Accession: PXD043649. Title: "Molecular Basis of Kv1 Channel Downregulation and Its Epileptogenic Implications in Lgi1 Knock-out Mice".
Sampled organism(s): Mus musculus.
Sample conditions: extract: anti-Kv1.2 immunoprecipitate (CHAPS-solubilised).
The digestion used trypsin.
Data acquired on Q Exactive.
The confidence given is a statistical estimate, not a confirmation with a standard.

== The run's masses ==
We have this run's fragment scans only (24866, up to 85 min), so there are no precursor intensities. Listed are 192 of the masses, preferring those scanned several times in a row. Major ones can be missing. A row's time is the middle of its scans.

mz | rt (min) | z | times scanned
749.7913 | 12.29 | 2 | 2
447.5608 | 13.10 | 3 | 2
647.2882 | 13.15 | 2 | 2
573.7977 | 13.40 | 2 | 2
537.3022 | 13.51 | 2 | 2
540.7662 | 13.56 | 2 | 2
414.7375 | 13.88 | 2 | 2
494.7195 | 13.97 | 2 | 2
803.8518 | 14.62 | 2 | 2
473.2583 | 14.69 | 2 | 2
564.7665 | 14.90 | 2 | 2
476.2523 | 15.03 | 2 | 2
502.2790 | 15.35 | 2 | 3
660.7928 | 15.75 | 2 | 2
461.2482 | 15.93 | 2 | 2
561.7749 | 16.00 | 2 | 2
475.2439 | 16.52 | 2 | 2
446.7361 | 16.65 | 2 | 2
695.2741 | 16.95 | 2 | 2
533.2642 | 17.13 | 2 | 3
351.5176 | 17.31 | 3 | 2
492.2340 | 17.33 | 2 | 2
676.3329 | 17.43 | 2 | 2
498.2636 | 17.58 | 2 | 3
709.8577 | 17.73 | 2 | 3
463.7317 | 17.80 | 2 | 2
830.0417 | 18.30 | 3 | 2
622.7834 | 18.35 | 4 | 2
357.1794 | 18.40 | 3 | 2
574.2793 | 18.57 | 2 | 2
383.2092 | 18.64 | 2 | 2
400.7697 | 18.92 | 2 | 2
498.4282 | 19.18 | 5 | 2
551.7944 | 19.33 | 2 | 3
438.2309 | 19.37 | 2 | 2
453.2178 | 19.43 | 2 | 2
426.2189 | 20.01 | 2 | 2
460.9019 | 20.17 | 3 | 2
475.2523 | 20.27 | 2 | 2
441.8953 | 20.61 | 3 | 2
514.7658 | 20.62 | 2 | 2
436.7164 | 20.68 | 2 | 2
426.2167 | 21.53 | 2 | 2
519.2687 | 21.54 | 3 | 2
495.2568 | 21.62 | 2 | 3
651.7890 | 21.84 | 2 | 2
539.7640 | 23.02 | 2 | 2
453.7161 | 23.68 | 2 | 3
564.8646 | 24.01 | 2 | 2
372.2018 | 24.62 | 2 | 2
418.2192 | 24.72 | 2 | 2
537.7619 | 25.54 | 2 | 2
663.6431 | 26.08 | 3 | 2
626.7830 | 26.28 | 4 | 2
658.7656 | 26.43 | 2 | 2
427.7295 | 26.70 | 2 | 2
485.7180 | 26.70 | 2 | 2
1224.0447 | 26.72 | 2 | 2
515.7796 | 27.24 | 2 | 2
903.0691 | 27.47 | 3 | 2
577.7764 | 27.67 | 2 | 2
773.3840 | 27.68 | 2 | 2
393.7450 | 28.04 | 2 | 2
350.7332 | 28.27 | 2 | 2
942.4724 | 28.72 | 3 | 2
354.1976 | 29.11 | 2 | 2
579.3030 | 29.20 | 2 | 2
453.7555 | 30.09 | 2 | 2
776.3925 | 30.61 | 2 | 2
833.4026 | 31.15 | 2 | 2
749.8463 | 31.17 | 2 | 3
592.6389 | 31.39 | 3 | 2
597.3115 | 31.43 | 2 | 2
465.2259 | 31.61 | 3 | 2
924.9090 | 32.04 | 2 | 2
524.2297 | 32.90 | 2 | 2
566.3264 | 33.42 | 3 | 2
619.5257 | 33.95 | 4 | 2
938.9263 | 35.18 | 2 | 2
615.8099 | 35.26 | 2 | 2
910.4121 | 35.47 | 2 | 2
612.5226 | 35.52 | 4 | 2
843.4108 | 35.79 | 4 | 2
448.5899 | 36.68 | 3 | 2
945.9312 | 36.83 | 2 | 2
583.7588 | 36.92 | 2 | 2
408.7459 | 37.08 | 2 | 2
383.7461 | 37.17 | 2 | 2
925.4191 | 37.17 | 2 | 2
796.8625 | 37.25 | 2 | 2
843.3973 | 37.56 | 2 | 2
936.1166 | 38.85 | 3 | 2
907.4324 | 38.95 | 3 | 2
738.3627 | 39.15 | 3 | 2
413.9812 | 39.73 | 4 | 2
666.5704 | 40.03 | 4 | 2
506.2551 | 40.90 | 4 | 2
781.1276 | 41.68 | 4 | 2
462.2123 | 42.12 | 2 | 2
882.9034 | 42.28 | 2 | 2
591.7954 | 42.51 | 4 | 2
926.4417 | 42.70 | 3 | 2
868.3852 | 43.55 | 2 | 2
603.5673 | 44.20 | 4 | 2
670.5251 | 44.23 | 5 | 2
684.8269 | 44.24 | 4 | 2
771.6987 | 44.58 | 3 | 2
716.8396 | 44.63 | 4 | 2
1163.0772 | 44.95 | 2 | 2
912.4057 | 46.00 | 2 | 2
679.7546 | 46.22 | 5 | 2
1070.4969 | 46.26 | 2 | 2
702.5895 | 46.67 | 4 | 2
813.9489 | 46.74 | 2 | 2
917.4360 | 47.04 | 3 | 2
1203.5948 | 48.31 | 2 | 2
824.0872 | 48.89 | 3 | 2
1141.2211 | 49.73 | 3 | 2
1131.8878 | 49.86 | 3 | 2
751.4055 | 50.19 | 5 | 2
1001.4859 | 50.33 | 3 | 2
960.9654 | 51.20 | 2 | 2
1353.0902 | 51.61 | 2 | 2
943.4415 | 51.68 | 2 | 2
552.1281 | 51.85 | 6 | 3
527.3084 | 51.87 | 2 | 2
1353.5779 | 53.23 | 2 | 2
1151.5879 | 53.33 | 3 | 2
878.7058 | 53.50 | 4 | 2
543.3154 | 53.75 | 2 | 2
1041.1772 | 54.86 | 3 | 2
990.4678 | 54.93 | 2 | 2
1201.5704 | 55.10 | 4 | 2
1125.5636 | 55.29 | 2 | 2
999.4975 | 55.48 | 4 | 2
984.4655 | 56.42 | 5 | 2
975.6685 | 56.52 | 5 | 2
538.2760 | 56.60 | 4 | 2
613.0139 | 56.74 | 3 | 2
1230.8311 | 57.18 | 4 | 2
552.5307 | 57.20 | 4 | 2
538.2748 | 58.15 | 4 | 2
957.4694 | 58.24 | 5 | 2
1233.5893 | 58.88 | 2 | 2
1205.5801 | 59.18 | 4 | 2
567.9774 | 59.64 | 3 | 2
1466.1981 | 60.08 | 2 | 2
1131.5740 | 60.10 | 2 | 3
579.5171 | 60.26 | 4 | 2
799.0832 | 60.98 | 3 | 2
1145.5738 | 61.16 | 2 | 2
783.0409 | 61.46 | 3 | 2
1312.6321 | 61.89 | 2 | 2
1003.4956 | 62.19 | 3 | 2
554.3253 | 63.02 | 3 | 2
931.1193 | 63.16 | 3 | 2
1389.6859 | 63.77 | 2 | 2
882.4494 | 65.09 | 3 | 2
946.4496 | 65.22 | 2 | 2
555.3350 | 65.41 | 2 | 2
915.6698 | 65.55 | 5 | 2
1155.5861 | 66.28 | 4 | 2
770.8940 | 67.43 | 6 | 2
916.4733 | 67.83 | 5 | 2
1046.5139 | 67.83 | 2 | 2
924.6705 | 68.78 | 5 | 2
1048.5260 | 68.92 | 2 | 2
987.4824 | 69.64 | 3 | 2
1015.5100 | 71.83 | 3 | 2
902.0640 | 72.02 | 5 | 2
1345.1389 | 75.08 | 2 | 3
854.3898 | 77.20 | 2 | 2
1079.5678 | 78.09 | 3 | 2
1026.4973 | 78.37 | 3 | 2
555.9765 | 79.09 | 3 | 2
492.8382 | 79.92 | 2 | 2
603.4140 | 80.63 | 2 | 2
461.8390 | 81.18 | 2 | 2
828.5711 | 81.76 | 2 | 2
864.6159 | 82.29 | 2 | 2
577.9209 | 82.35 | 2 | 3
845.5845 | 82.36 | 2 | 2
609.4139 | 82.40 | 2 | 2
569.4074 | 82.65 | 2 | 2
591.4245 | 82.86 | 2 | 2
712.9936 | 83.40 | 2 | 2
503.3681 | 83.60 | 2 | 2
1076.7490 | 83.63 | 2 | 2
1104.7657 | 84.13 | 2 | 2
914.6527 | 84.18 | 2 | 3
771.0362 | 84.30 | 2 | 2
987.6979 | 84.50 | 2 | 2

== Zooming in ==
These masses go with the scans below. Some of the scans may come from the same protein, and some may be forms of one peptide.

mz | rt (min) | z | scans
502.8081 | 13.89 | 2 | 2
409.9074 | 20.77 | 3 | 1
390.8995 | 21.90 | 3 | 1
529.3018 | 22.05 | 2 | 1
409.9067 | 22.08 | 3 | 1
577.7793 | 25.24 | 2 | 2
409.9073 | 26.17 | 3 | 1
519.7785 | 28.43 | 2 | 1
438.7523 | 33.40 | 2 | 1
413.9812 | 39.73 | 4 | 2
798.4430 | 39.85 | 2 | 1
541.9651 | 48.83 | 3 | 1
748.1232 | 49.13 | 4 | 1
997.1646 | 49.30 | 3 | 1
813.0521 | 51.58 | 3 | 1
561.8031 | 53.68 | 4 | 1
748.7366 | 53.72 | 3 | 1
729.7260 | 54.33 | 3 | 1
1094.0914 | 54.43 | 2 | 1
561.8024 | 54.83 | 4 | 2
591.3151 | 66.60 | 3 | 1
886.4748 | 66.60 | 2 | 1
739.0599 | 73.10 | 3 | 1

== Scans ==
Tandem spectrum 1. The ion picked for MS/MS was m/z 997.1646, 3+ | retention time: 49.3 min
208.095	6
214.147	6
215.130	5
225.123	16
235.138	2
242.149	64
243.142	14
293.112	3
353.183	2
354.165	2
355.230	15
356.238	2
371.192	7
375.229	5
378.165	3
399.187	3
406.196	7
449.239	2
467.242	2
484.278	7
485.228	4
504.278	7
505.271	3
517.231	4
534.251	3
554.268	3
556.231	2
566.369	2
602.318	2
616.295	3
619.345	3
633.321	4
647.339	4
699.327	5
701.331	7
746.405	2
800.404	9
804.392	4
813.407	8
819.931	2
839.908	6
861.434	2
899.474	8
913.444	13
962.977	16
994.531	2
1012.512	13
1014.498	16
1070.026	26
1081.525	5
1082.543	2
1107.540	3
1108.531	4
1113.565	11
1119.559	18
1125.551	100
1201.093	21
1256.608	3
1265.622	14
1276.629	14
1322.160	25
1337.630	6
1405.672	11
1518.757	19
Peak labels:
375.229 → y3 +TVR
504.278 → y4 +E
633.321 → y5 +E
242.149 → b2 +LQ
355.230 → b3 +L
484.278 → b4 +E
647.339 → b5 +Y
746.405 → b6 +V
861.434 → b7 +D
1014.498 → b17^2
1113.565 → b19^2 +TP
616.295 → y5-NH3
225.123 → b2-NH3
467.242 → b4-NH3
619.345 → a5
353.183 → internal QLE-H2O
371.192 → internal QLE
378.165 → internal YVD
406.196 → internal LEY
534.251 → internal QLEY
Interpretation: LQLEYVDVVFANRPD(+57.02)PNTPMEETVR
P(correct): 25%
Could also be: LQLEYVDVVFANRPDPNTPM(+57.02)EETVR [5%]
Protein: Voltage-gated potassium channel subunit beta-2 (Kcnab2, P62482), if the peptide is right

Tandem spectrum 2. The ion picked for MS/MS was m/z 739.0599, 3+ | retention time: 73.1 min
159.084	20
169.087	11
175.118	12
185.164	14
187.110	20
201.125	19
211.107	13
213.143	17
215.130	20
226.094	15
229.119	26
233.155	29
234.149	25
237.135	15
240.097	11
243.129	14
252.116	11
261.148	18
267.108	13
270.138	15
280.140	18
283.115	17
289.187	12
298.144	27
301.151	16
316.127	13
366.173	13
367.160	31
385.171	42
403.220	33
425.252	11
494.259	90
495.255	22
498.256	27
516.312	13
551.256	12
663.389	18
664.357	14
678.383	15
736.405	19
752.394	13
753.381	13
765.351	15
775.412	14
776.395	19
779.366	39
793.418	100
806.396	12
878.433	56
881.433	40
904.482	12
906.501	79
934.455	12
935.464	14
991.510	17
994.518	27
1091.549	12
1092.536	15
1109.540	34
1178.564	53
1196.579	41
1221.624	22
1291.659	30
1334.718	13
Peak labels:
234.149 → y2 +SK
494.259 → y4 +PY
736.405 → y6 +NK
793.418 → y7 +G
906.501 → y8 +L
1221.624 → y11 +DSI
1334.718 → y12 +I
229.119 → b2 +(+27.99)-LS
752.394 → b7
881.433 → b8 +E
994.518 → b9 +I
1109.540 → b10 +D
1196.579 → b11 +S
991.510 → b18^2
775.412 → y7-H2O
776.395 → y7-NH3
211.107 → b2-H2O
298.144 → b3-H2O
385.171 → b4-H2O
498.256 → b5-H2O
1091.549 → b10-H2O
1178.564 → b11-H2O
1291.659 → b12-H2O
201.125 → a2
237.135 → internal VH
267.108 → internal HE
366.173 → internal VHE
Interpretation: (+27.99)-LSSSIVHEIDSILGNKPYSK
P(correct): 65%
Could also be: LS(+27.99)SSIVHEIDSILGNKPYSK [15%]
Protein: Voltage-gated potassium channel subunit beta-2 (Kcnab2, P62482)

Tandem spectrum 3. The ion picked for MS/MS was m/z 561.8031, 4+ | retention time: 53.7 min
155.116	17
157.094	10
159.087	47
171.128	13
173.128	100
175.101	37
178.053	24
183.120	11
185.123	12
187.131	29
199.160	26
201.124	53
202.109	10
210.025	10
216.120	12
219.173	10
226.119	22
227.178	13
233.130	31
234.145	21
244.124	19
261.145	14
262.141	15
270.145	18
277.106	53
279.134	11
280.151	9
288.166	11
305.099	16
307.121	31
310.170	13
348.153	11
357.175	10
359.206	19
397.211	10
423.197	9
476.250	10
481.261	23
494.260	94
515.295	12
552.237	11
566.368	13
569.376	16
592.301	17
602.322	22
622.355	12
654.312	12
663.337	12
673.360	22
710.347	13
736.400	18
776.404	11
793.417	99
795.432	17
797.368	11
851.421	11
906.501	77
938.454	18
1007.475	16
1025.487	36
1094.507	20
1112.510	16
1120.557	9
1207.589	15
Peak labels:
234.145 → y2 +SK
397.211 → y3 +Y
494.260 → y4 +P
622.355 → y5 +K
736.400 → y6 +N
793.417 → y7 +G
906.501 → y8 +L
201.124 → b2 +LS
476.250 → y4-H2O
776.404 → y7-NH3
602.322 → y11-H2O^2
270.145 → b3-H2O
357.175 → b4-H2O
1120.557 → b10-H2O
1207.589 → b11-H2O
173.128 → a2
348.153 → internal PYS
423.197 → internal VHE(+57.02)
552.237 → internal HE(+57.02)ID
Interpretation: LSSSIVHE(+57.02)IDSILGNKPYSK
P(correct): 15%
Could also be: LSSSIVH(+57.02)EIDSILGNKPYSK [15%]; LSSSIVHEID(+57.02)SILGNKPYSK [10%]
Protein: Voltage-gated potassium channel subunit beta-2 (Kcnab2, P62482), if the peptide is right

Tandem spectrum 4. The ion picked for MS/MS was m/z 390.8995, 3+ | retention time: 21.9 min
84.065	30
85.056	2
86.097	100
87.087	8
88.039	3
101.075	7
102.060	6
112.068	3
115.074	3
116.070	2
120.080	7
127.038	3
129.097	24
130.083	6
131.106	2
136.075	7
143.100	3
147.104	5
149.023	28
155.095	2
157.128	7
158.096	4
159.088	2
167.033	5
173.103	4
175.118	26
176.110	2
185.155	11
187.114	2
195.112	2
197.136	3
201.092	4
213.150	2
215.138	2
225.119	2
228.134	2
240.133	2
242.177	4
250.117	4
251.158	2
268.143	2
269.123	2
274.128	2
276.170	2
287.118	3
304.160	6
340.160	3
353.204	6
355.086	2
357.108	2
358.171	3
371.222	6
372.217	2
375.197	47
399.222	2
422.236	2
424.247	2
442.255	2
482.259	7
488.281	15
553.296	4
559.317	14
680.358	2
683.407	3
Peak labels:
175.118 → y1 +R
304.160 → y2 +E
375.197 → y3 +A
488.281 → y4 +I
559.317 → y5 +A
353.204 → y9^3
683.407 → b6
358.171 → y3-NH3
86.097 → L/I immonium
Interpretation: LKELQAIAER
P(correct): 99%
Protein: Voltage-gated potassium channel subunit beta-2 (Kcnab2, P62482)

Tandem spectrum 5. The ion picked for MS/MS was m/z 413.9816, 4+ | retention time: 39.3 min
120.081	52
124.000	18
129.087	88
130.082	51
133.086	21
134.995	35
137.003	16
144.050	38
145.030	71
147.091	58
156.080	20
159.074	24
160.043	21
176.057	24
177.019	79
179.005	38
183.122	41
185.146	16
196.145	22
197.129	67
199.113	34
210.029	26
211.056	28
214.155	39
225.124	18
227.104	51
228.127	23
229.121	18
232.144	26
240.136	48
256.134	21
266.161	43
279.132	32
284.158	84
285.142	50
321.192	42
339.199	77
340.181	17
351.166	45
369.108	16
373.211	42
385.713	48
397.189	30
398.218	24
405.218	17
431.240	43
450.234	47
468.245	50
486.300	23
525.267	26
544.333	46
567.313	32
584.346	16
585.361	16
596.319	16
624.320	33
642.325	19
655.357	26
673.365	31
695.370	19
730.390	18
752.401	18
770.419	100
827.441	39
Peak labels: no assignments
Interpretation: not identified

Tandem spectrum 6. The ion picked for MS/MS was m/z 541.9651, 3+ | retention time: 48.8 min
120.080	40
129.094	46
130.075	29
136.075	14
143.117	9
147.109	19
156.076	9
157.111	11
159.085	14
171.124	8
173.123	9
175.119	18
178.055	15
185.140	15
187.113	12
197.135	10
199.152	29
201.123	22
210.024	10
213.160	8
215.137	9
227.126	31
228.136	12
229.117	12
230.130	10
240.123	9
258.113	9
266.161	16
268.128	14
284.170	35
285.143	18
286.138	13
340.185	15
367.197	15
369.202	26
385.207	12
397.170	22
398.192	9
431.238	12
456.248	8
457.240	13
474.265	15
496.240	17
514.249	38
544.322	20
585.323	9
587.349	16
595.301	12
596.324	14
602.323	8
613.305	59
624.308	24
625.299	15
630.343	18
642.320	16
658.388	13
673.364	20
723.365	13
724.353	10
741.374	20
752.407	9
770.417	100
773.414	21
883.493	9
Peak labels:
284.170 → y2 +HK
431.238 → y3 +F
544.322 → y4 +L
673.364 → y5 +E
770.417 → y6 +P
883.493 → y7 +L
286.138 → b2 +(+27.99)-EK
385.207 → b3 +V
514.249 → b4 +E
741.374 → b6 +VQ
266.161 → y2-H2O
752.407 → y6-H2O
268.128 → b2-H2O
367.197 → b3-H2O
496.240 → b4-H2O
595.301 → b5-H2O
723.365 → b6-H2O
724.353 → b6-NH3
340.185 → internal LPE
624.308 → internal PELFH
120.080 → F immonium
Interpretation: (+27.99)-EKVEVQLPELFHK
P(correct): 90%
Protein: Voltage-gated potassium channel subunit beta-2 (Kcnab2, P62482)

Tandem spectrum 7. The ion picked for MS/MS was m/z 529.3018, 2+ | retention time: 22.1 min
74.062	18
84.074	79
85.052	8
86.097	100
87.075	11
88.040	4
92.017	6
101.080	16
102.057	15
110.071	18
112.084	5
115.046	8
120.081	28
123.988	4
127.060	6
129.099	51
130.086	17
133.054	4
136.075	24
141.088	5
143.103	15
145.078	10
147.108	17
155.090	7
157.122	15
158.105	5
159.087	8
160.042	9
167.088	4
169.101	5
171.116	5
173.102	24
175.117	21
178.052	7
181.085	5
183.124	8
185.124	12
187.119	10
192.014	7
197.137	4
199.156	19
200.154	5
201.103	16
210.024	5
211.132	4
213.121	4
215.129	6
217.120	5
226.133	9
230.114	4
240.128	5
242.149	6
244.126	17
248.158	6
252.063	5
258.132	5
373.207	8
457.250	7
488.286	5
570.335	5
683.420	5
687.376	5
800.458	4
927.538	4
Peak labels:
175.117 → y1 +R
488.286 → y4 +IAE
687.376 → y6 +QA
800.458 → y7 +L
570.335 → b5
683.420 → b6 +I
86.097 → L/I immonium
Interpretation: KELQAIAER
P(correct): 60%
Protein: Voltage-gated potassium channel subunit beta-2 (Kcnab2, P62482), if the peptide is right

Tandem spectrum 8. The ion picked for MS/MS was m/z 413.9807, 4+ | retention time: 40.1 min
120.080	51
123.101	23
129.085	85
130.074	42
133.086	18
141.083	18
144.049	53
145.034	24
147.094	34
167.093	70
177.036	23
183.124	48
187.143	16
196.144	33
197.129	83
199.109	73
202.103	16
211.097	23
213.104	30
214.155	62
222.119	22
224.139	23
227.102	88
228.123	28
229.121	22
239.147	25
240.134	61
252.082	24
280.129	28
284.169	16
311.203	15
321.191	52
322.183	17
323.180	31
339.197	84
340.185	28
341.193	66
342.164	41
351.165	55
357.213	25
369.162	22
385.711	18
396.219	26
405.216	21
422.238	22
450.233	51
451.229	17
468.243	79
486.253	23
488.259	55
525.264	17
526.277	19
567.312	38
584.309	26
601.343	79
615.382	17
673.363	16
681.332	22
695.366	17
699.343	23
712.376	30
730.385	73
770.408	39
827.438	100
Peak labels:
341.193 → y2 +H(+57.02)K
488.259 → y3 +F
601.343 → y4 +L
730.385 → y5 +E
827.438 → y6 +P
357.213 → b3 +EKV
486.253 → b4 +E
323.180 → y2-H2O
712.376 → y5-H2O
526.277 → y8-NH3^2
240.134 → b2-H2O
339.197 → b3-H2O
340.185 → b3-NH3
468.243 → b4-H2O
567.312 → b5-H2O
695.366 → b6-H2O
681.332 → internal PELFH(+57.02)
120.080 → F immonium
Interpretation: EKVEVQLPELFH(+57.02)K
P(correct): 70%
Protein: Voltage-gated potassium channel subunit beta-2 (Kcnab2, P62482), if the peptide is right

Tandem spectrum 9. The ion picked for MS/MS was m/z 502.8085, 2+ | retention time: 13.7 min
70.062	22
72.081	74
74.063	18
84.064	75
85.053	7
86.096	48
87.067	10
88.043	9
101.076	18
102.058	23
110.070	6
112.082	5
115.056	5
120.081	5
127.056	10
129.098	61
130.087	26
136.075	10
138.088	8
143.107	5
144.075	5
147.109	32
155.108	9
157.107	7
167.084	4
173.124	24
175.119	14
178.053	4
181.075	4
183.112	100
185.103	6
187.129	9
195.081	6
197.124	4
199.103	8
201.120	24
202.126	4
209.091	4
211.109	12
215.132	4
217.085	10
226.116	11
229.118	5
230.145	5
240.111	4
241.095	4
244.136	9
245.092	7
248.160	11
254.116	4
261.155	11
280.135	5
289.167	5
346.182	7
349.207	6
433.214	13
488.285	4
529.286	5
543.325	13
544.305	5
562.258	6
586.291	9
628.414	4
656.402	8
Peak labels:
248.160 → y2 +TK
349.207 → y3 +T
244.136 → b2 +RS
543.325 → b5 +SLV
656.402 → b6 +I
130.087 → y1-NH3
230.145 → y2-H2O
628.414 → a6
72.081 → V immonium
86.096 → L/I immonium
Interpretation: RSSLVITTK
P(correct): 95%
Protein: Voltage-gated potassium channel subunit beta-2 (Kcnab2, P62482) (or a close relative)

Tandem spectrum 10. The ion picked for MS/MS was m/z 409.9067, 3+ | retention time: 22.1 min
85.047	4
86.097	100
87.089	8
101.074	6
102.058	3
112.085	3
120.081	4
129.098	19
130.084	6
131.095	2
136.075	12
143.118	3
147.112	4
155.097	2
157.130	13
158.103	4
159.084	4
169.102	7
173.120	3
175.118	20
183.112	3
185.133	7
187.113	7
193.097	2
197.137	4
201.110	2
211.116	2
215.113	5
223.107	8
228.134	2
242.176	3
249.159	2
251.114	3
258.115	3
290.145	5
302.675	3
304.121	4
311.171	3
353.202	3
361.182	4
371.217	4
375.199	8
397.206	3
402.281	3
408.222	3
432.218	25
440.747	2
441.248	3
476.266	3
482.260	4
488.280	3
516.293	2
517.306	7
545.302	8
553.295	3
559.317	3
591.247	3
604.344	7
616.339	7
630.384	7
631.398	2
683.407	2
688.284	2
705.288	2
Compared with scan 4, this peptide measures about 57.02 Da heavier. Recurring here: scan 4's b6 and y1. Moved by the same mass: that scan's y2 to 361.182, y3 to 432.218, y4 to 545.302, y5 to 616.339.
Peak labels:
175.118 → y1 +R
361.182 → y2 +E(+57.02)
432.218 → y3 +A
545.302 → y4 +I
616.339 → y5 +A
683.407 → b6
86.097 → L/I immonium
112.085 → R-NH3 immonium
Interpretation: LKELQAIAE(+57.02)R
P(correct): 90%
Protein: Voltage-gated potassium channel subunit beta-2 (Kcnab2, P62482)

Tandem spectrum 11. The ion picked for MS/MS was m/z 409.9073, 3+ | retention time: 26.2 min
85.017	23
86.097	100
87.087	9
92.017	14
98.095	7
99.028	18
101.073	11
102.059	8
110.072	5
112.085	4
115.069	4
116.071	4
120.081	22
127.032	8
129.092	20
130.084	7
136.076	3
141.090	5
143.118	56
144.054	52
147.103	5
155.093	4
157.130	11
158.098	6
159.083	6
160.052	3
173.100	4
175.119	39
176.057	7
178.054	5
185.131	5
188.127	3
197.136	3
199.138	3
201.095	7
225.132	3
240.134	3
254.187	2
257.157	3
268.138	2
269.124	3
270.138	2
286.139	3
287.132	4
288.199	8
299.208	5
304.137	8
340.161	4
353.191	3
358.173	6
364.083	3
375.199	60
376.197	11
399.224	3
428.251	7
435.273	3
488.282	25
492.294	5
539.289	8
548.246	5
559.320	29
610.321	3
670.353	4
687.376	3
Peak labels:
175.119 → y1 +R
375.199 → y3 +AE
488.282 → y4 +I
559.320 → y5 +A
687.376 → y6 +Q
299.208 → b2 +(+57.02)-LK
428.251 → b3 +E
287.132 → y2-NH3
358.173 → y3-NH3
670.353 → y6-NH3
143.118 → a1
86.097 → L/I immonium
112.085 → R-NH3 immonium
Interpretation: (+57.02)-LKELQAIAER
P(correct): 50%
Could also be: LK(+57.02)ELQAIAER [20%]
Protein: Voltage-gated potassium channel subunit beta-2 (Kcnab2, P62482), if the peptide is right

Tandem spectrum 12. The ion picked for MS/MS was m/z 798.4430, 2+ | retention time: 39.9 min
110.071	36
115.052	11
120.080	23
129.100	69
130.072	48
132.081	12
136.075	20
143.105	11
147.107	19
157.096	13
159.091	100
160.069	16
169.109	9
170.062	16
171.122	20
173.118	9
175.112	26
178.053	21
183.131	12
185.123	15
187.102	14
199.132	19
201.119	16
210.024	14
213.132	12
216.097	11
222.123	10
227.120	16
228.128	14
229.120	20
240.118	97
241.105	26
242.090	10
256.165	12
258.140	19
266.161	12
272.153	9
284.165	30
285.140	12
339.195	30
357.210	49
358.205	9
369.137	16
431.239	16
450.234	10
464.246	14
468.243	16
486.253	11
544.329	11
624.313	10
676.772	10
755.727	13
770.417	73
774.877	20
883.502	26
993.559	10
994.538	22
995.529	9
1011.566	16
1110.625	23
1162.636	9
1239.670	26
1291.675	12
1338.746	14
Against scan 6, the neutral mass is about 28.00 Da lighter. Recurring here: scan 6's y3, y4, y6 and y7. Shifted by that mass: scan 6's b3 to 357.210, b4 to 486.253.
Peak labels:
431.239 → y3 +FHK
544.329 → y4 +L
770.417 → y6 +PE
883.502 → y7 +L
1011.566 → y8 +Q
1110.625 → y9 +V
1239.670 → y10 +E
1338.746 → y11 +V
357.210 → b3 +EKV
486.253 → b4 +E
266.161 → y2-H2O
993.559 → y8-H2O
994.538 → y8-NH3
468.243 → b4-H2O
624.313 → internal PELFH
110.071 → H immonium
120.080 → F immonium
Interpretation: EKVEVQLPELFHK
P(correct): 99%
Protein: Voltage-gated potassium channel subunit beta-2 (Kcnab2, P62482)

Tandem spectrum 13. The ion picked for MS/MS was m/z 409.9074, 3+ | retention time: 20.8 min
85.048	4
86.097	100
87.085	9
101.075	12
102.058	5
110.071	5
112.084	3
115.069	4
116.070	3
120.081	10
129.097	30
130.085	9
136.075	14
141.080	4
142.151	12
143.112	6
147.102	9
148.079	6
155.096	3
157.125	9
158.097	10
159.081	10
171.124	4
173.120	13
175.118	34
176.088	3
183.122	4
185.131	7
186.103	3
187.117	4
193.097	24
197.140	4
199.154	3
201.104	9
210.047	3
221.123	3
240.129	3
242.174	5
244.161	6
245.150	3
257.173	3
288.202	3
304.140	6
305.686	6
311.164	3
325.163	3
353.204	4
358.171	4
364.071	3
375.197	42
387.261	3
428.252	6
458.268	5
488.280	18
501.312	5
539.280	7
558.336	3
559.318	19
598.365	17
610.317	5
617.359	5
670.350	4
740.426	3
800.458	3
Against scan 4, the neutral mass is about 57.02 Da heavier. Recurring here: scan 4's y1, y3, y4, y5 and y9^3. Moved by the same mass: that scan's b6 to 740.426.
Peak labels:
175.118 → y1 +R
375.197 → y3 +AE
488.280 → y4 +I
559.318 → y5 +A
800.458 → y7 +LQ
353.204 → y9^3 +KE
428.252 → b3 +(+57.02)-LKE
740.426 → b6 +LQA
358.171 → y3-NH3
670.350 → y6-NH3
86.097 → L/I immonium
Interpretation: (+57.02)-LKELQAIAER
P(correct): 50%
Could also be: LKE(+57.02)LQAIAER [15%]; LK(+57.02)ELQAIAER [5%]
Protein: Voltage-gated potassium channel subunit beta-2 (Kcnab2, P62482), if the peptide is right

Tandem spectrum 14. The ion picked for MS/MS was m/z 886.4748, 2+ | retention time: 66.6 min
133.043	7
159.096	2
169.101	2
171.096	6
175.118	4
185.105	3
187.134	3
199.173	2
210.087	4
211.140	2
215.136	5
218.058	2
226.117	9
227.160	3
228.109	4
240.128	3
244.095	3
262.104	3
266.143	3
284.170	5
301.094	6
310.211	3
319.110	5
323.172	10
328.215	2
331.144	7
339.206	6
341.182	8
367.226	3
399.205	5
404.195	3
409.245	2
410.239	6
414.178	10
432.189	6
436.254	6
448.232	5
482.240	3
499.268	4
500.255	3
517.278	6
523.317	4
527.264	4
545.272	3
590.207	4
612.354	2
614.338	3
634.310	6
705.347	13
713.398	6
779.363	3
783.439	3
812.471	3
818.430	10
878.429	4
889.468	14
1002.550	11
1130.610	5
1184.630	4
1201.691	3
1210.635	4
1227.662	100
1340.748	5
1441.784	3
Peak labels:
175.118 → y1 +R
448.232 → y3 +C(+57.02)L
634.310 → y4 +W
705.347 → y5 +A
818.430 → y6 +I
889.468 → y7 +A
1002.550 → y8 +L
1130.610 → y9 +Q
1227.662 → y10 +P
614.338 → y10^2
1340.748 → y11 +L
1441.784 → y12 +T
331.144 → b3 +LGC(+57.02)
432.189 → b4 +T
545.272 → b5 +L
1210.635 → y10-NH3
414.178 → b4-H2O
527.264 → b5-H2O
404.195 → a4
517.278 → a5
218.058 → internal GC(+57.02)
226.117 → internal PQ
410.239 → internal PQLA
133.043 → C(cam) immonium
Interpretation: LGC(+57.02)TLPQLAIAWC(+57.02)LR
P(correct): 99%
Protein: Voltage-gated potassium channel subunit beta-2 (Kcnab2, P62482)

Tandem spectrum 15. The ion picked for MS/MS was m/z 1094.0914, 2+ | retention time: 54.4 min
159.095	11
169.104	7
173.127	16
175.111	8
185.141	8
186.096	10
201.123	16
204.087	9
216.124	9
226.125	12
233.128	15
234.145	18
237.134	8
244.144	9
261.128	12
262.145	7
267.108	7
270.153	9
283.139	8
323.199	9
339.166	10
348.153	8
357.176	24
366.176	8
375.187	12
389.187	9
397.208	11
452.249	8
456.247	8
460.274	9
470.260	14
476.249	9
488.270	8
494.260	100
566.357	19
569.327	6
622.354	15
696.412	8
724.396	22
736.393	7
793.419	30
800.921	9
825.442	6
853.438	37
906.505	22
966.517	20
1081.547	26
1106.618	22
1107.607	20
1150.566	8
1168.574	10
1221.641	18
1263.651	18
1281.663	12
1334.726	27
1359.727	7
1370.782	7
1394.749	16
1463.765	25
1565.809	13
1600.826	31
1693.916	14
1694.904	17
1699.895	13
Peak labels:
234.145 → y2 +SK
397.208 → y3 +Y
494.260 → y4 +P
622.354 → y5 +K
736.393 → y6 +N
793.419 → y7 +G
906.505 → y8 +L
1106.618 → y10 +SI
1221.641 → y11 +D
1334.726 → y12 +I
1463.765 → y13 +E
1600.826 → y14 +H
800.921 → y14^2
1699.895 → y15 +V
201.123 → b2 +LS
375.187 → b4 +SS
488.270 → b5 +I
724.396 → b7 +VH
853.438 → b8 +E
966.517 → b9 +I
1081.547 → b10 +D
1168.574 → b11 +S
1281.663 → b12 +I
1394.749 → b13 +L
1565.809 → b15 +GN
1693.916 → b16 +K
476.249 → y4-H2O
357.176 → b4-H2O
470.260 → b5-H2O
569.327 → b6-H2O
1150.566 → b11-H2O
1263.651 → b12-H2O
173.127 → a2
460.274 → a5
825.442 → a8
237.134 → internal VH
267.108 → internal HE
348.153 → internal PYS
366.176 → internal VHE
Interpretation: LSSSIVHEIDSILGNKPYSK
P(correct): 99%
Protein: Voltage-gated potassium channel subunit beta-2 (Kcnab2, P62482)

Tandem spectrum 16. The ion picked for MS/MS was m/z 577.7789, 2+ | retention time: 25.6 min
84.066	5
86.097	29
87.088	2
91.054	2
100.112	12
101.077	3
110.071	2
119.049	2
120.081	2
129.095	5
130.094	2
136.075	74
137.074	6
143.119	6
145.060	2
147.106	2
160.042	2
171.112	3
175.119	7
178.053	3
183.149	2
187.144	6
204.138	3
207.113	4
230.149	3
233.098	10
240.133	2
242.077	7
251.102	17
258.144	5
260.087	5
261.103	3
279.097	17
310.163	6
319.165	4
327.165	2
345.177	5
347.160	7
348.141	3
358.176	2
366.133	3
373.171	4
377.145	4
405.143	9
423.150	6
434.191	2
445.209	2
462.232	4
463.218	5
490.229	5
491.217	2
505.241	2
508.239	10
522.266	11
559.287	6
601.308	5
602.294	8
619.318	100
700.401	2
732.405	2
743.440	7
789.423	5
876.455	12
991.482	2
Peak labels:
175.119 → y1 +R
522.266 → y4 +PYS
619.318 → y5 +P
310.163 → y5^2
732.405 → y6 +I
789.423 → y7 +G
876.455 → y8 +S
991.482 → y9 +D
279.097 → b2 +YD
366.133 → b3 +S
423.150 → b4 +G
505.241 → y4-NH3
601.308 → y5-H2O
602.294 → y5-NH3
405.143 → b4-H2O
251.102 → a2
145.060 → internal SG
171.112 → internal GI
240.133 → internal SGI-H2O
242.077 → internal DSG-H2O
258.144 → internal SGI
260.087 → internal DSG
358.176 → internal PPY
373.171 → internal DSGI
445.209 → internal PPYS
86.097 → L/I immonium
136.075 → Y immonium
Interpretation: YDSGIPPYSR
P(correct): 99%
Protein: Voltage-gated potassium channel subunit beta-2 (Kcnab2, P62482)

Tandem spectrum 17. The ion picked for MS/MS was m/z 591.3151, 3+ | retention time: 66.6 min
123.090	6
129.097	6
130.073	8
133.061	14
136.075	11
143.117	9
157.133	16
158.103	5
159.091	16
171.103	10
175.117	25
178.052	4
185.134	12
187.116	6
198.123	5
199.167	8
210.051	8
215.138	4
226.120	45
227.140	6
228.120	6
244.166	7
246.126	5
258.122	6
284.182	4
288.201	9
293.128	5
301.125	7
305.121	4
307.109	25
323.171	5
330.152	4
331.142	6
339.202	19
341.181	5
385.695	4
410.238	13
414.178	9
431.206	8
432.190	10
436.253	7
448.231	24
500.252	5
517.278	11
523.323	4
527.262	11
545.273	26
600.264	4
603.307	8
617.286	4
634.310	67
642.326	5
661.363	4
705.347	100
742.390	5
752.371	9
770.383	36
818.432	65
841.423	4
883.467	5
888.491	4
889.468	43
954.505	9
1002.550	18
Same neutral mass as scan 14, at another charge and at about the same time. Shared peaks include scan 14's b5, y1, y3, y4, y5, y6, y7 and y8.
Peak labels:
175.117 → y1 +R
288.201 → y2 +L
448.231 → y3 +C(+57.02)
634.310 → y4 +W
705.347 → y5 +A
818.432 → y6 +I
889.468 → y7 +A
1002.550 → y8 +L
331.142 → b3 +LGC(+57.02)
432.190 → b4 +T
545.273 → b5 +L
642.326 → b6 +P
770.383 → b7 +Q
883.467 → b8 +L
954.505 → b9 +A
431.206 → y3-NH3
617.286 → y4-NH3
414.178 → b4-H2O
527.262 → b5-H2O
752.371 → b7-H2O
143.117 → a2
517.278 → a5
742.390 → a7
198.123 → internal PQ-CO
215.138 → internal TL
226.120 → internal PQ
258.122 → internal AW
339.202 → internal LPQ
410.238 → internal PQLA
523.323 → internal PQLAI
159.091 → W immonium
Interpretation: LGC(+57.02)TLPQLAIAWC(+57.02)LR
P(correct): 99%
Protein: Voltage-gated potassium channel subunit beta-2 (Kcnab2, P62482)

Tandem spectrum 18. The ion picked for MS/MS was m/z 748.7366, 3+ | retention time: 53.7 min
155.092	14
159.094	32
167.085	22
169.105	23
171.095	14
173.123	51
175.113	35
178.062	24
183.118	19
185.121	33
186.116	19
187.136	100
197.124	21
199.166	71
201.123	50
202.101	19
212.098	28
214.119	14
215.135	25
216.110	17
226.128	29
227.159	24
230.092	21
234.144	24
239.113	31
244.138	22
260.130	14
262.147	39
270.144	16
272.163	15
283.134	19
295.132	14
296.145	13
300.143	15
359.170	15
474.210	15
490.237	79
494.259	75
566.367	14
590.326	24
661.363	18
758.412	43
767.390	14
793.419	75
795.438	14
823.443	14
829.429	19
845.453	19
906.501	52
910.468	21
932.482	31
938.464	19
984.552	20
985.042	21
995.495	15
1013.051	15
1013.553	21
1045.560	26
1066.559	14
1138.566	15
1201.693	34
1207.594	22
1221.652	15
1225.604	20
Peak labels:
234.144 → y2 +SK
494.259 → y4 +PY
793.419 → y7 +GNK
906.501 → y8 +L
1221.652 → y11 +DSI
829.429 → y14^2 +HE(+57.02)I
201.123 → b2 +LS
910.468 → b8
1138.566 → b10 +ID
1225.604 → b11 +S
270.144 → b3-H2O
1207.594 → b11-H2O
Interpretation: LSSSIVHE(+57.02)IDSILGNKPYSK
P(correct): 40%
Could also be: LSSSIVH(+57.02)EIDSILGNKPYSK [35%]
Protein: Voltage-gated potassium channel subunit beta-2 (Kcnab2, P62482), if the peptide is right

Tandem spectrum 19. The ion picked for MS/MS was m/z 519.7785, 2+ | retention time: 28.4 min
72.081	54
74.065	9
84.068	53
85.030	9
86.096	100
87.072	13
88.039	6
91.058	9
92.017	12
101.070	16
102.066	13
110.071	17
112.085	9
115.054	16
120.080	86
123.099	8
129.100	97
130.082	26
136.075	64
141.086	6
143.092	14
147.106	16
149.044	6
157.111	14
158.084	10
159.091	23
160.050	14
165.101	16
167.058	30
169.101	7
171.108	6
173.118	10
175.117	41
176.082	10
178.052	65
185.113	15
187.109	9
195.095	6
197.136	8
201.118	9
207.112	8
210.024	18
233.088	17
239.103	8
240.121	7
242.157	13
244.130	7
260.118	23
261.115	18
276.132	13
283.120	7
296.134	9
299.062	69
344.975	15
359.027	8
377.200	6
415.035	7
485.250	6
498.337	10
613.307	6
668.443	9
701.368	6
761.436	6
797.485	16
Peak labels: no assignments
Interpretation: unknown

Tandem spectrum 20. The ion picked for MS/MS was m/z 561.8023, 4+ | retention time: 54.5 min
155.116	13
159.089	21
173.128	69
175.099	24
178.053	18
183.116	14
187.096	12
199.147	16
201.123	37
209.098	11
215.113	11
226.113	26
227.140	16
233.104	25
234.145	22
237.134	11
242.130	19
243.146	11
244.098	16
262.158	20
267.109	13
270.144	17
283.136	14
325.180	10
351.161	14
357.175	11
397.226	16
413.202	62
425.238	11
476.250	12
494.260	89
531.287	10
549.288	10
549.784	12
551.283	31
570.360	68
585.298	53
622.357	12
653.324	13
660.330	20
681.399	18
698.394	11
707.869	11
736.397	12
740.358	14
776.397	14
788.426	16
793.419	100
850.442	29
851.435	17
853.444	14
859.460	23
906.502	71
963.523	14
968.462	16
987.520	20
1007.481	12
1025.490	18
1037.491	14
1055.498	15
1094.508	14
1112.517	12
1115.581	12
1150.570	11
Peak labels:
234.145 → y2 +SK
494.260 → y4 +PY
622.357 → y5 +K
736.397 → y6 +N
793.419 → y7 +G
906.502 → y8 +L
201.123 → b2 +LS
853.444 → b8
476.250 → y4-H2O
776.397 → y7-NH3
270.144 → b3-H2O
357.175 → b4-H2O
173.128 → a2
Interpretation: LSSSIVHEID(+57.02)SILGNKPYSK
P(correct): 20%
Could also be: LSSSIVHE(+57.02)IDSILGNKPYSK [5%]; LSSSIVH(+57.02)EIDSILGNKPYSK [5%]
Protein: Voltage-gated potassium channel subunit beta-2 (Kcnab2, P62482), if the peptide is right

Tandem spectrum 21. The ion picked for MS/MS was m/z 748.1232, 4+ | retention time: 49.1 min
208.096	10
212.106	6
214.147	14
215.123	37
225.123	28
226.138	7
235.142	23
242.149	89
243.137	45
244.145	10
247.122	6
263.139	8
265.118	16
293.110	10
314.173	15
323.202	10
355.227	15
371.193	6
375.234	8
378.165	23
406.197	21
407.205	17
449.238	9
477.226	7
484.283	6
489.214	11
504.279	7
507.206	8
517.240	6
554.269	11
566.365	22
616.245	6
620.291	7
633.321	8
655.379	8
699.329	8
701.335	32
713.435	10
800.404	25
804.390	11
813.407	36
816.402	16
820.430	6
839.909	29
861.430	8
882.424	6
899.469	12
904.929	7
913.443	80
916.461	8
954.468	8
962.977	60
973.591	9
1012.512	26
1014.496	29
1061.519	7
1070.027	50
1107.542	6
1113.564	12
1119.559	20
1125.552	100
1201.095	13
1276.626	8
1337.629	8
Peak labels:
375.234 → y3 +TVR
504.279 → y4 +E
633.321 → y5 +E
242.149 → b2 +LQ
355.227 → b3 +L
484.283 → b4 +E
861.430 → b7 +YVD
1014.496 → b17^2
1113.564 → b19^2 +TP
225.123 → b2-NH3
Interpretation: LQLEYVDVVFANRPD(+57.02)PNTPMEETVR
P(correct): 20%
Could also be: LQLEYVDVVFANRPDPNTPM(+57.02)EETVR [10%]
Protein: Voltage-gated potassium channel subunit beta-2 (Kcnab2, P62482), if the peptide is right

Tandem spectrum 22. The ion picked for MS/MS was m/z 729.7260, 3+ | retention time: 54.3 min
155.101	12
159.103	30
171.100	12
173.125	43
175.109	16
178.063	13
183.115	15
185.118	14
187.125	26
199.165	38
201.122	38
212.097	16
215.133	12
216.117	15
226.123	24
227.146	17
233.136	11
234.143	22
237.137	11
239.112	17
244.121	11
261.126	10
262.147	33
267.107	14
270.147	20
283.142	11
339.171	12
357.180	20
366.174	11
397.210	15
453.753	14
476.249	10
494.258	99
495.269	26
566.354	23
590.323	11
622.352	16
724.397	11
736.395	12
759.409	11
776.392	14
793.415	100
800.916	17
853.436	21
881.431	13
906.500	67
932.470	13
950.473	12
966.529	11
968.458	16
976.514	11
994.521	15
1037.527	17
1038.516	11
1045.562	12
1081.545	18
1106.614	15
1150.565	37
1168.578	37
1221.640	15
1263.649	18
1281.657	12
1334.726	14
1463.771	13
The same neutral mass as scan 15, at another charge and at about the same time. Recurring here: scan 15's y6, y7, y8, y10, y11, y12, y13 and y14^2.
Peak labels:
234.143 → y2 +SK
397.210 → y3 +Y
494.258 → y4 +P
622.352 → y5 +K
736.395 → y6 +N
793.415 → y7 +G
906.500 → y8 +L
453.753 → y8^2
1106.614 → y10 +SI
1221.640 → y11 +D
1334.726 → y12 +I
1463.771 → y13 +E
800.916 → y14^2 +H
201.122 → b2 +LS
724.397 → b7
853.436 → b8 +E
1081.545 → b10 +ID
1168.578 → b11 +S
1281.657 → b12 +I
476.249 → y4-H2O
776.392 → y7-NH3
270.147 → b3-H2O
1150.565 → b11-H2O
1263.649 → b12-H2O
173.125 → a2
239.112 → internal HE-CO
267.107 → internal HE
366.174 → internal VHE
Interpretation: LSSSIVHEIDSILGNKPYSK
P(correct): 99%
Protein: Voltage-gated potassium channel subunit beta-2 (Kcnab2, P62482)

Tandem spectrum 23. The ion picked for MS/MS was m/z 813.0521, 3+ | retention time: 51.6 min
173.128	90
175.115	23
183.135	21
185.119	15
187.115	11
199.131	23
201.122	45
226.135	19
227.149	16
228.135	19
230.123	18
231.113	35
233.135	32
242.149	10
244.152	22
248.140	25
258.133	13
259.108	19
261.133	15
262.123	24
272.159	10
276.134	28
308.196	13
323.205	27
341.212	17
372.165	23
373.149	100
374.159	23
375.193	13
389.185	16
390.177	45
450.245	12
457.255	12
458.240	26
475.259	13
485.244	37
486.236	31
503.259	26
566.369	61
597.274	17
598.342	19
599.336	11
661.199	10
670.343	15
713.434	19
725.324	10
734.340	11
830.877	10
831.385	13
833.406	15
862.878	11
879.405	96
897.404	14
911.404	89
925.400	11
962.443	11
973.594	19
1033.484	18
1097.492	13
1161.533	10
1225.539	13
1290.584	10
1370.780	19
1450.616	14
Peak labels:
450.245 → y3 +FQR
597.274 → y4 +M(+15.99)
734.340 → y5 +H
897.404 → y6 +Y
1225.539 → y9 +QAE
862.878 → y13^2
911.404 → y14^2 +P
276.134 → b2 +QF
390.177 → b3 +N
503.259 → b4 +L
670.343 → y5-CH4SO
833.406 → y6-CH4SO
962.443 → y7-CH4SO
1033.484 → y8-CH4SO
1161.533 → y9-CH4SO
1290.584 → y10-CH4SO
1450.616 → y11-CH4SO
830.877 → y13-CH4SO^2
879.405 → y14-CH4SO^2
259.108 → b2-NH3
372.165 → b3-H2O
373.149 → b3-NH3
485.244 → b4-H2O
486.236 → b4-NH3
248.140 → a2
308.196 → internal IPP
725.324 → internal PPIC(+57.02)EQ
831.385 → y13-CH4SO^2 13C
Interpretation: QFNLIPPIC(+57.02)EQAEYHM(+15.99)FQR
P(correct): 99%
Protein: Voltage-gated potassium channel subunit beta-2 (Kcnab2, P62482)

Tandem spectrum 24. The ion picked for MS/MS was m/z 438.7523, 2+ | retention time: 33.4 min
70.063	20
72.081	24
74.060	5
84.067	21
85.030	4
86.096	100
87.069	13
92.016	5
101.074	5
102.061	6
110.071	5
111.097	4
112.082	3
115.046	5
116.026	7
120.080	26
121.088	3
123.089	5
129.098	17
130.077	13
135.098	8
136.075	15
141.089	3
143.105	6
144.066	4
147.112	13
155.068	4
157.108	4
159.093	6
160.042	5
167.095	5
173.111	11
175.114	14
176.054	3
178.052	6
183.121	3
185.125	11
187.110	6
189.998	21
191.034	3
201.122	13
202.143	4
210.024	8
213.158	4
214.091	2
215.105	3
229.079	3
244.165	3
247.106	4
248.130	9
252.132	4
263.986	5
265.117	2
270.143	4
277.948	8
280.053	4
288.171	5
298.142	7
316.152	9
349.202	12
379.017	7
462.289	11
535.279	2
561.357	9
Peak labels:
147.112 → y1 +K
462.289 → y4 +ITT
561.357 → y5 +V
316.152 → b3 +(+27.99)-SSL
72.081 → V immonium
74.060 → T immonium
86.096 → L/I immonium
Interpretation: (+27.99)-SSLVITTK
P(correct): 30%
Could also be: SS(+27.99)LVITTK [10%]; S(+27.99)SLVITTK [5%]
Protein: Voltage-gated potassium channel subunit beta-2 (Kcnab2, P62482) (or a close relative), if the peptide is right

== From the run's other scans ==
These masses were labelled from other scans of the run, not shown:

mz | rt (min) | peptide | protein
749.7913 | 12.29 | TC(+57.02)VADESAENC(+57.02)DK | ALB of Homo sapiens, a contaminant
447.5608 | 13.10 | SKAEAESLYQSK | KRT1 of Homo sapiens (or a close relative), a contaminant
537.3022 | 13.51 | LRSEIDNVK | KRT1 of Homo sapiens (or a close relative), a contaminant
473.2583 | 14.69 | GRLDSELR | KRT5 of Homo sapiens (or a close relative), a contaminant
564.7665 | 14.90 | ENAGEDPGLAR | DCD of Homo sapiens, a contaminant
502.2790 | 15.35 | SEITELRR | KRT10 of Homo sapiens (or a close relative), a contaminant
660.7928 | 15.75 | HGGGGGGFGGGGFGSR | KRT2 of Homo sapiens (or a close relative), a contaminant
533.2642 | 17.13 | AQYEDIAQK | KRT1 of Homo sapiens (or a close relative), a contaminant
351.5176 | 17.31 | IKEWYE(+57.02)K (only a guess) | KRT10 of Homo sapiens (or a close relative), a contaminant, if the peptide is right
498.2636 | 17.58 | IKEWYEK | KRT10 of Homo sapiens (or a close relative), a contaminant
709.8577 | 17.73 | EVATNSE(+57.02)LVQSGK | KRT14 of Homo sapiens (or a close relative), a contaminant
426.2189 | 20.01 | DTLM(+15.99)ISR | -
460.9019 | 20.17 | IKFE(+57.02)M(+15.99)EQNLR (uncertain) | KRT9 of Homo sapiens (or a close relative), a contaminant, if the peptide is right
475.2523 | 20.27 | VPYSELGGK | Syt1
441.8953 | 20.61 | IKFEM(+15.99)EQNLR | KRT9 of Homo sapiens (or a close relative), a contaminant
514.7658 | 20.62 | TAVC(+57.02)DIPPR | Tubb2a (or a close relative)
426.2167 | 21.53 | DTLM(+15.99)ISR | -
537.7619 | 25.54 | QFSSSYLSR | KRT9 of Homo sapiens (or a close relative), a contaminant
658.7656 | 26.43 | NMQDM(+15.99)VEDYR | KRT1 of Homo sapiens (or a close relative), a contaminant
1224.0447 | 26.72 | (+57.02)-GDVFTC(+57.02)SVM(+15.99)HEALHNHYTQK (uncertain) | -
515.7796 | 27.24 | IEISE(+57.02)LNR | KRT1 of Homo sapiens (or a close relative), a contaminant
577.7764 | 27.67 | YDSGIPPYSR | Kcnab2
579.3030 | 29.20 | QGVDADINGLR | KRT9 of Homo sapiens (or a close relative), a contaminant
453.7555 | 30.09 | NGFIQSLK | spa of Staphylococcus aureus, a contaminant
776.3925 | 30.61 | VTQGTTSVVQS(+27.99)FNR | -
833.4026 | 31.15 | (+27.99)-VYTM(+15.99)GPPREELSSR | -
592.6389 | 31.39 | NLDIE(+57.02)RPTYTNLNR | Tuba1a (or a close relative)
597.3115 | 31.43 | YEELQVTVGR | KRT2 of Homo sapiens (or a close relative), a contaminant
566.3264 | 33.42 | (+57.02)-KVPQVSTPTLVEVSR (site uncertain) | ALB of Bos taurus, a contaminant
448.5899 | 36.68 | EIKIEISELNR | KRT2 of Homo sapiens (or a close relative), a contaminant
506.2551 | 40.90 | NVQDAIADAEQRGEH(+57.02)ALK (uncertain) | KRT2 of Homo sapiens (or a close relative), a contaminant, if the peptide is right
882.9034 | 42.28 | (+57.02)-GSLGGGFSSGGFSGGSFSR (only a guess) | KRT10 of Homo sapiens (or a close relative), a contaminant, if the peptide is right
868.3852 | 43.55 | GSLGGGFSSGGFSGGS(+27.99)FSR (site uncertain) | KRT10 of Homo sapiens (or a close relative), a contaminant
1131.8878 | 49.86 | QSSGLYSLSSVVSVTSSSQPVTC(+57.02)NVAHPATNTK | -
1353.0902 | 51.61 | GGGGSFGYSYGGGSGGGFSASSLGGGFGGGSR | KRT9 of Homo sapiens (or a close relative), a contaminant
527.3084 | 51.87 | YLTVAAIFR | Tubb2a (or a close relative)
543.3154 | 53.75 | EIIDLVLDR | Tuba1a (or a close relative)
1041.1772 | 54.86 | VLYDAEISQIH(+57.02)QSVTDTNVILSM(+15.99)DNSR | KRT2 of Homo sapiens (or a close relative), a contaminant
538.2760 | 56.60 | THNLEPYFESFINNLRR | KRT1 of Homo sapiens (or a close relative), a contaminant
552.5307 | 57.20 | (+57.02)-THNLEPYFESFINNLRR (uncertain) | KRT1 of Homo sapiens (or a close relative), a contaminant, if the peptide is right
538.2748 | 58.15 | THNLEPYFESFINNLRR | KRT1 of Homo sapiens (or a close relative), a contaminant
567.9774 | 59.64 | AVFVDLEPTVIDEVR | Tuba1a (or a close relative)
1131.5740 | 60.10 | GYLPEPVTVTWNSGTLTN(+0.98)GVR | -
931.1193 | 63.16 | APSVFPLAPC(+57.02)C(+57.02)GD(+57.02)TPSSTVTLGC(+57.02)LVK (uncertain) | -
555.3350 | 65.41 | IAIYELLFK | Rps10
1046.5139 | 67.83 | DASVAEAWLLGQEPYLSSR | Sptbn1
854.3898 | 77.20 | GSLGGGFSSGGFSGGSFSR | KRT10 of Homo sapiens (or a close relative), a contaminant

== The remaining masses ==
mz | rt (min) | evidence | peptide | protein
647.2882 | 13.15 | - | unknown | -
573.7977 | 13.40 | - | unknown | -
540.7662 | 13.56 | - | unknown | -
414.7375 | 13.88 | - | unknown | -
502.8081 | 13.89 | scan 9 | RSSLVITTK | Kcnab2 (or a close relative)
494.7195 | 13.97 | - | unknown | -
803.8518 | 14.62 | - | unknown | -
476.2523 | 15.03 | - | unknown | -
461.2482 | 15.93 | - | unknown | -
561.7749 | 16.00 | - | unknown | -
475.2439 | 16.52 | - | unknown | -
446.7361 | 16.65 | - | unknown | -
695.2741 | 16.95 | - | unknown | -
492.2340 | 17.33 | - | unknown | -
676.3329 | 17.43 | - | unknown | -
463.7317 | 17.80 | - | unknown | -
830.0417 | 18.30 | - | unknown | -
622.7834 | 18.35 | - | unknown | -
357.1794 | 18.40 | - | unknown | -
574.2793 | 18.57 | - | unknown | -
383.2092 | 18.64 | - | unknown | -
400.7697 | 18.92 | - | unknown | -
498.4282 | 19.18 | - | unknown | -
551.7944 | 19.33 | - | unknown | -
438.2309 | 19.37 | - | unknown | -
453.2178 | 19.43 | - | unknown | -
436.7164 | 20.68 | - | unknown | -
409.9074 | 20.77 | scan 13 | (+57.02)-LKELQAIAER (uncertain) | Kcnab2, if the peptide is right
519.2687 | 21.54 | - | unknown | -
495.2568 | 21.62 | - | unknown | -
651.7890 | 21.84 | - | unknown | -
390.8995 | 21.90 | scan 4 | LKELQAIAER | Kcnab2
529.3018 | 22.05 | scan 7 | KELQAIAER (uncertain) | Kcnab2, if the peptide is right
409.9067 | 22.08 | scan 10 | LKELQAIAE(+57.02)R | Kcnab2
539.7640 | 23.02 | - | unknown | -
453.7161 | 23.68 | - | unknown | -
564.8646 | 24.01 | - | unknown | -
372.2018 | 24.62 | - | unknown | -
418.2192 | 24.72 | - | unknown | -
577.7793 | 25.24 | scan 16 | YDSGIPPYSR | Kcnab2
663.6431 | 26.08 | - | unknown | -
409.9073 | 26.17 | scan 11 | (+57.02)-LKELQAIAER (only a guess) | Kcnab2, if the peptide is right
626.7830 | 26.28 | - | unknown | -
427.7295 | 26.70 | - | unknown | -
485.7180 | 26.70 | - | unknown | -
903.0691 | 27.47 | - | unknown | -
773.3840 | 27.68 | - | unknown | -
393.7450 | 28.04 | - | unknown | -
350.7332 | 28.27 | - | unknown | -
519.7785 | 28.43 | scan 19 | unknown | -
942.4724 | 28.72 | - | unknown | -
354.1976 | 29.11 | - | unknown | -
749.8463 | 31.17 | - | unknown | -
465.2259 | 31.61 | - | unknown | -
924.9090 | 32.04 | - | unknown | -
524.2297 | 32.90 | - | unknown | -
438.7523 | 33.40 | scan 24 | (+27.99)-SSLVITTK (only a guess) | Kcnab2 (or a close relative), if the peptide is right
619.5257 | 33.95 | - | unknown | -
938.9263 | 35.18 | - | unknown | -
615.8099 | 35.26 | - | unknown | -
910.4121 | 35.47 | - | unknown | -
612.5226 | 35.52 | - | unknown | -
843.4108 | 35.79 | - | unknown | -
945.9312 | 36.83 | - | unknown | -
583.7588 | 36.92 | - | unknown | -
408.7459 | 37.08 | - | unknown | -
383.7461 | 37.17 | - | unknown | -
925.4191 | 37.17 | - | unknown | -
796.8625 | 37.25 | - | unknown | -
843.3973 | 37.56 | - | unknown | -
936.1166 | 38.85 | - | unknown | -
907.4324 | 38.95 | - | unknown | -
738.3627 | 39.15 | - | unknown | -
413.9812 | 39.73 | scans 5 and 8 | EKVEVQLPELFH(+57.02)K (uncertain) | Kcnab2, if the peptide is right
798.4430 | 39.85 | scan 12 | EKVEVQLPELFHK | Kcnab2
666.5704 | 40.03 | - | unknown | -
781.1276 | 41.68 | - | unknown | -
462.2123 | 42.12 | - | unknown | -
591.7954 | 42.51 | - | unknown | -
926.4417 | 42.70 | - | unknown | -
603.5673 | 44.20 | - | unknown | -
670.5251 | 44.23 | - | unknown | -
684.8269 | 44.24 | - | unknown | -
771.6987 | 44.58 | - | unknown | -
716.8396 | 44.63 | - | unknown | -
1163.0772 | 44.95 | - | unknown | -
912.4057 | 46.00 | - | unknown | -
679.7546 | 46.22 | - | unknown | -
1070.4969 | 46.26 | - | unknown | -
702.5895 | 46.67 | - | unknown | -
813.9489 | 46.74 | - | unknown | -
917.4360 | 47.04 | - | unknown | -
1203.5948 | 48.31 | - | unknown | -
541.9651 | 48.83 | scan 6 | (+27.99)-EKVEVQLPELFHK | Kcnab2
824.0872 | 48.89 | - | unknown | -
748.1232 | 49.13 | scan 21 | LQLEYVDVVFANRPD(+57.02)PNTPMEETVR (only a guess) | Kcnab2, if the peptide is right
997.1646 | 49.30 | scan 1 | LQLEYVDVVFANRPD(+57.02)PNTPMEETVR (only a guess) | Kcnab2, if the peptide is right
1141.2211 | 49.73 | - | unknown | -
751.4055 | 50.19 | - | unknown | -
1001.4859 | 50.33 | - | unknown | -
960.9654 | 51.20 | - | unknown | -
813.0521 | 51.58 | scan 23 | QFNLIPPIC(+57.02)EQAEYHM(+15.99)FQR | Kcnab2
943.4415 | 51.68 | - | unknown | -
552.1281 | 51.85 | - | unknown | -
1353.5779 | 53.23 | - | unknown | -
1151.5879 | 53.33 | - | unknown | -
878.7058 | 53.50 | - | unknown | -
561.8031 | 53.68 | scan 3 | LSSSIVHE(+57.02)IDSILGNKPYSK (only a guess) | Kcnab2, if the peptide is right
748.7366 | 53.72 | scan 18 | LSSSIVHE(+57.02)IDSILGNKPYSK (only a guess) | Kcnab2, if the peptide is right
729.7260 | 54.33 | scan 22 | LSSSIVHEIDSILGNKPYSK | Kcnab2
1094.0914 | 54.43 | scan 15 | LSSSIVHEIDSILGNKPYSK | Kcnab2
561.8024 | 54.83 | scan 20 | LSSSIVHEID(+57.02)SILGNKPYSK (only a guess) | Kcnab2, if the peptide is right
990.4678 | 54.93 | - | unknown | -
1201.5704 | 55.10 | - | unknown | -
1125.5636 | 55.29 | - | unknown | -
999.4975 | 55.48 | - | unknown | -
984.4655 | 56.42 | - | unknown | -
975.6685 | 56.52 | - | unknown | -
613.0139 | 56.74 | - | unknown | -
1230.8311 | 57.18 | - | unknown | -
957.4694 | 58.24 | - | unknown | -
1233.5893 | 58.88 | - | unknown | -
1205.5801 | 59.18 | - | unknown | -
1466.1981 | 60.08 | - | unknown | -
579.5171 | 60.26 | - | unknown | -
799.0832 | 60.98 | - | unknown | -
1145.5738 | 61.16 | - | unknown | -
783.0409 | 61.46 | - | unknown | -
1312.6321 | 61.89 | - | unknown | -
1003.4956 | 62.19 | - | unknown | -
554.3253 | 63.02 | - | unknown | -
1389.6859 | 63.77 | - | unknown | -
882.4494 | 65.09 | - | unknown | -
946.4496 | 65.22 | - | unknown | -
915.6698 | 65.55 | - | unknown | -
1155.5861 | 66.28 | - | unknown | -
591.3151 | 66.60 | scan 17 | LGC(+57.02)TLPQLAIAWC(+57.02)LR | Kcnab2
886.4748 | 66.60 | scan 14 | LGC(+57.02)TLPQLAIAWC(+57.02)LR | Kcnab2
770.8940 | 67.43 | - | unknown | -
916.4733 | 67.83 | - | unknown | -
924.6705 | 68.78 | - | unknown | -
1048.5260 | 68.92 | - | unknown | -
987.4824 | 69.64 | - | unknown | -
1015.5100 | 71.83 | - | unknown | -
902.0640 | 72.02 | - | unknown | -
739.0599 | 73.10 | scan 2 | (+27.99)-LSSSIVHEIDSILGNKPYSK (site uncertain) | Kcnab2
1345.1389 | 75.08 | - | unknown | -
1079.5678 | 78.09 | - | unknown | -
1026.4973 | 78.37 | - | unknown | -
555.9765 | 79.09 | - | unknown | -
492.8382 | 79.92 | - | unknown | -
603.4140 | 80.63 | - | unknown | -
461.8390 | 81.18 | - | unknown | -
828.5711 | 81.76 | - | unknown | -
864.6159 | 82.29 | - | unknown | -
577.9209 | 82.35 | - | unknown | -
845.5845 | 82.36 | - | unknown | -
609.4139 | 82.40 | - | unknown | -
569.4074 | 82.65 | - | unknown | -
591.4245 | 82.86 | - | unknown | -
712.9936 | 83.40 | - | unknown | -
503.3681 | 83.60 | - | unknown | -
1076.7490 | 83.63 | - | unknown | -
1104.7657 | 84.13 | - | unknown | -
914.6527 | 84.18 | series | probably an ethoxylated polymer, one of a series with steps of C2H4O | -
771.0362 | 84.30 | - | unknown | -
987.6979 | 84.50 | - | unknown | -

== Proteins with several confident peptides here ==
- Scans 2, 4, 6, 9, 10, 12, 14, 15, 16, 17, 22 and 23: 7 peptides of Voltage-gated potassium channel subunit beta-2 (Kcnab2, P62482). These scans cover residues 110-118, 204-235, 255-264, 289-313 and 343-362 of its 367 residues. 1 of the peptides could also come from a close relative. Scans 1, 3, 7, 8, 11, 13, 18, 20, 21 and 24 may belong here too.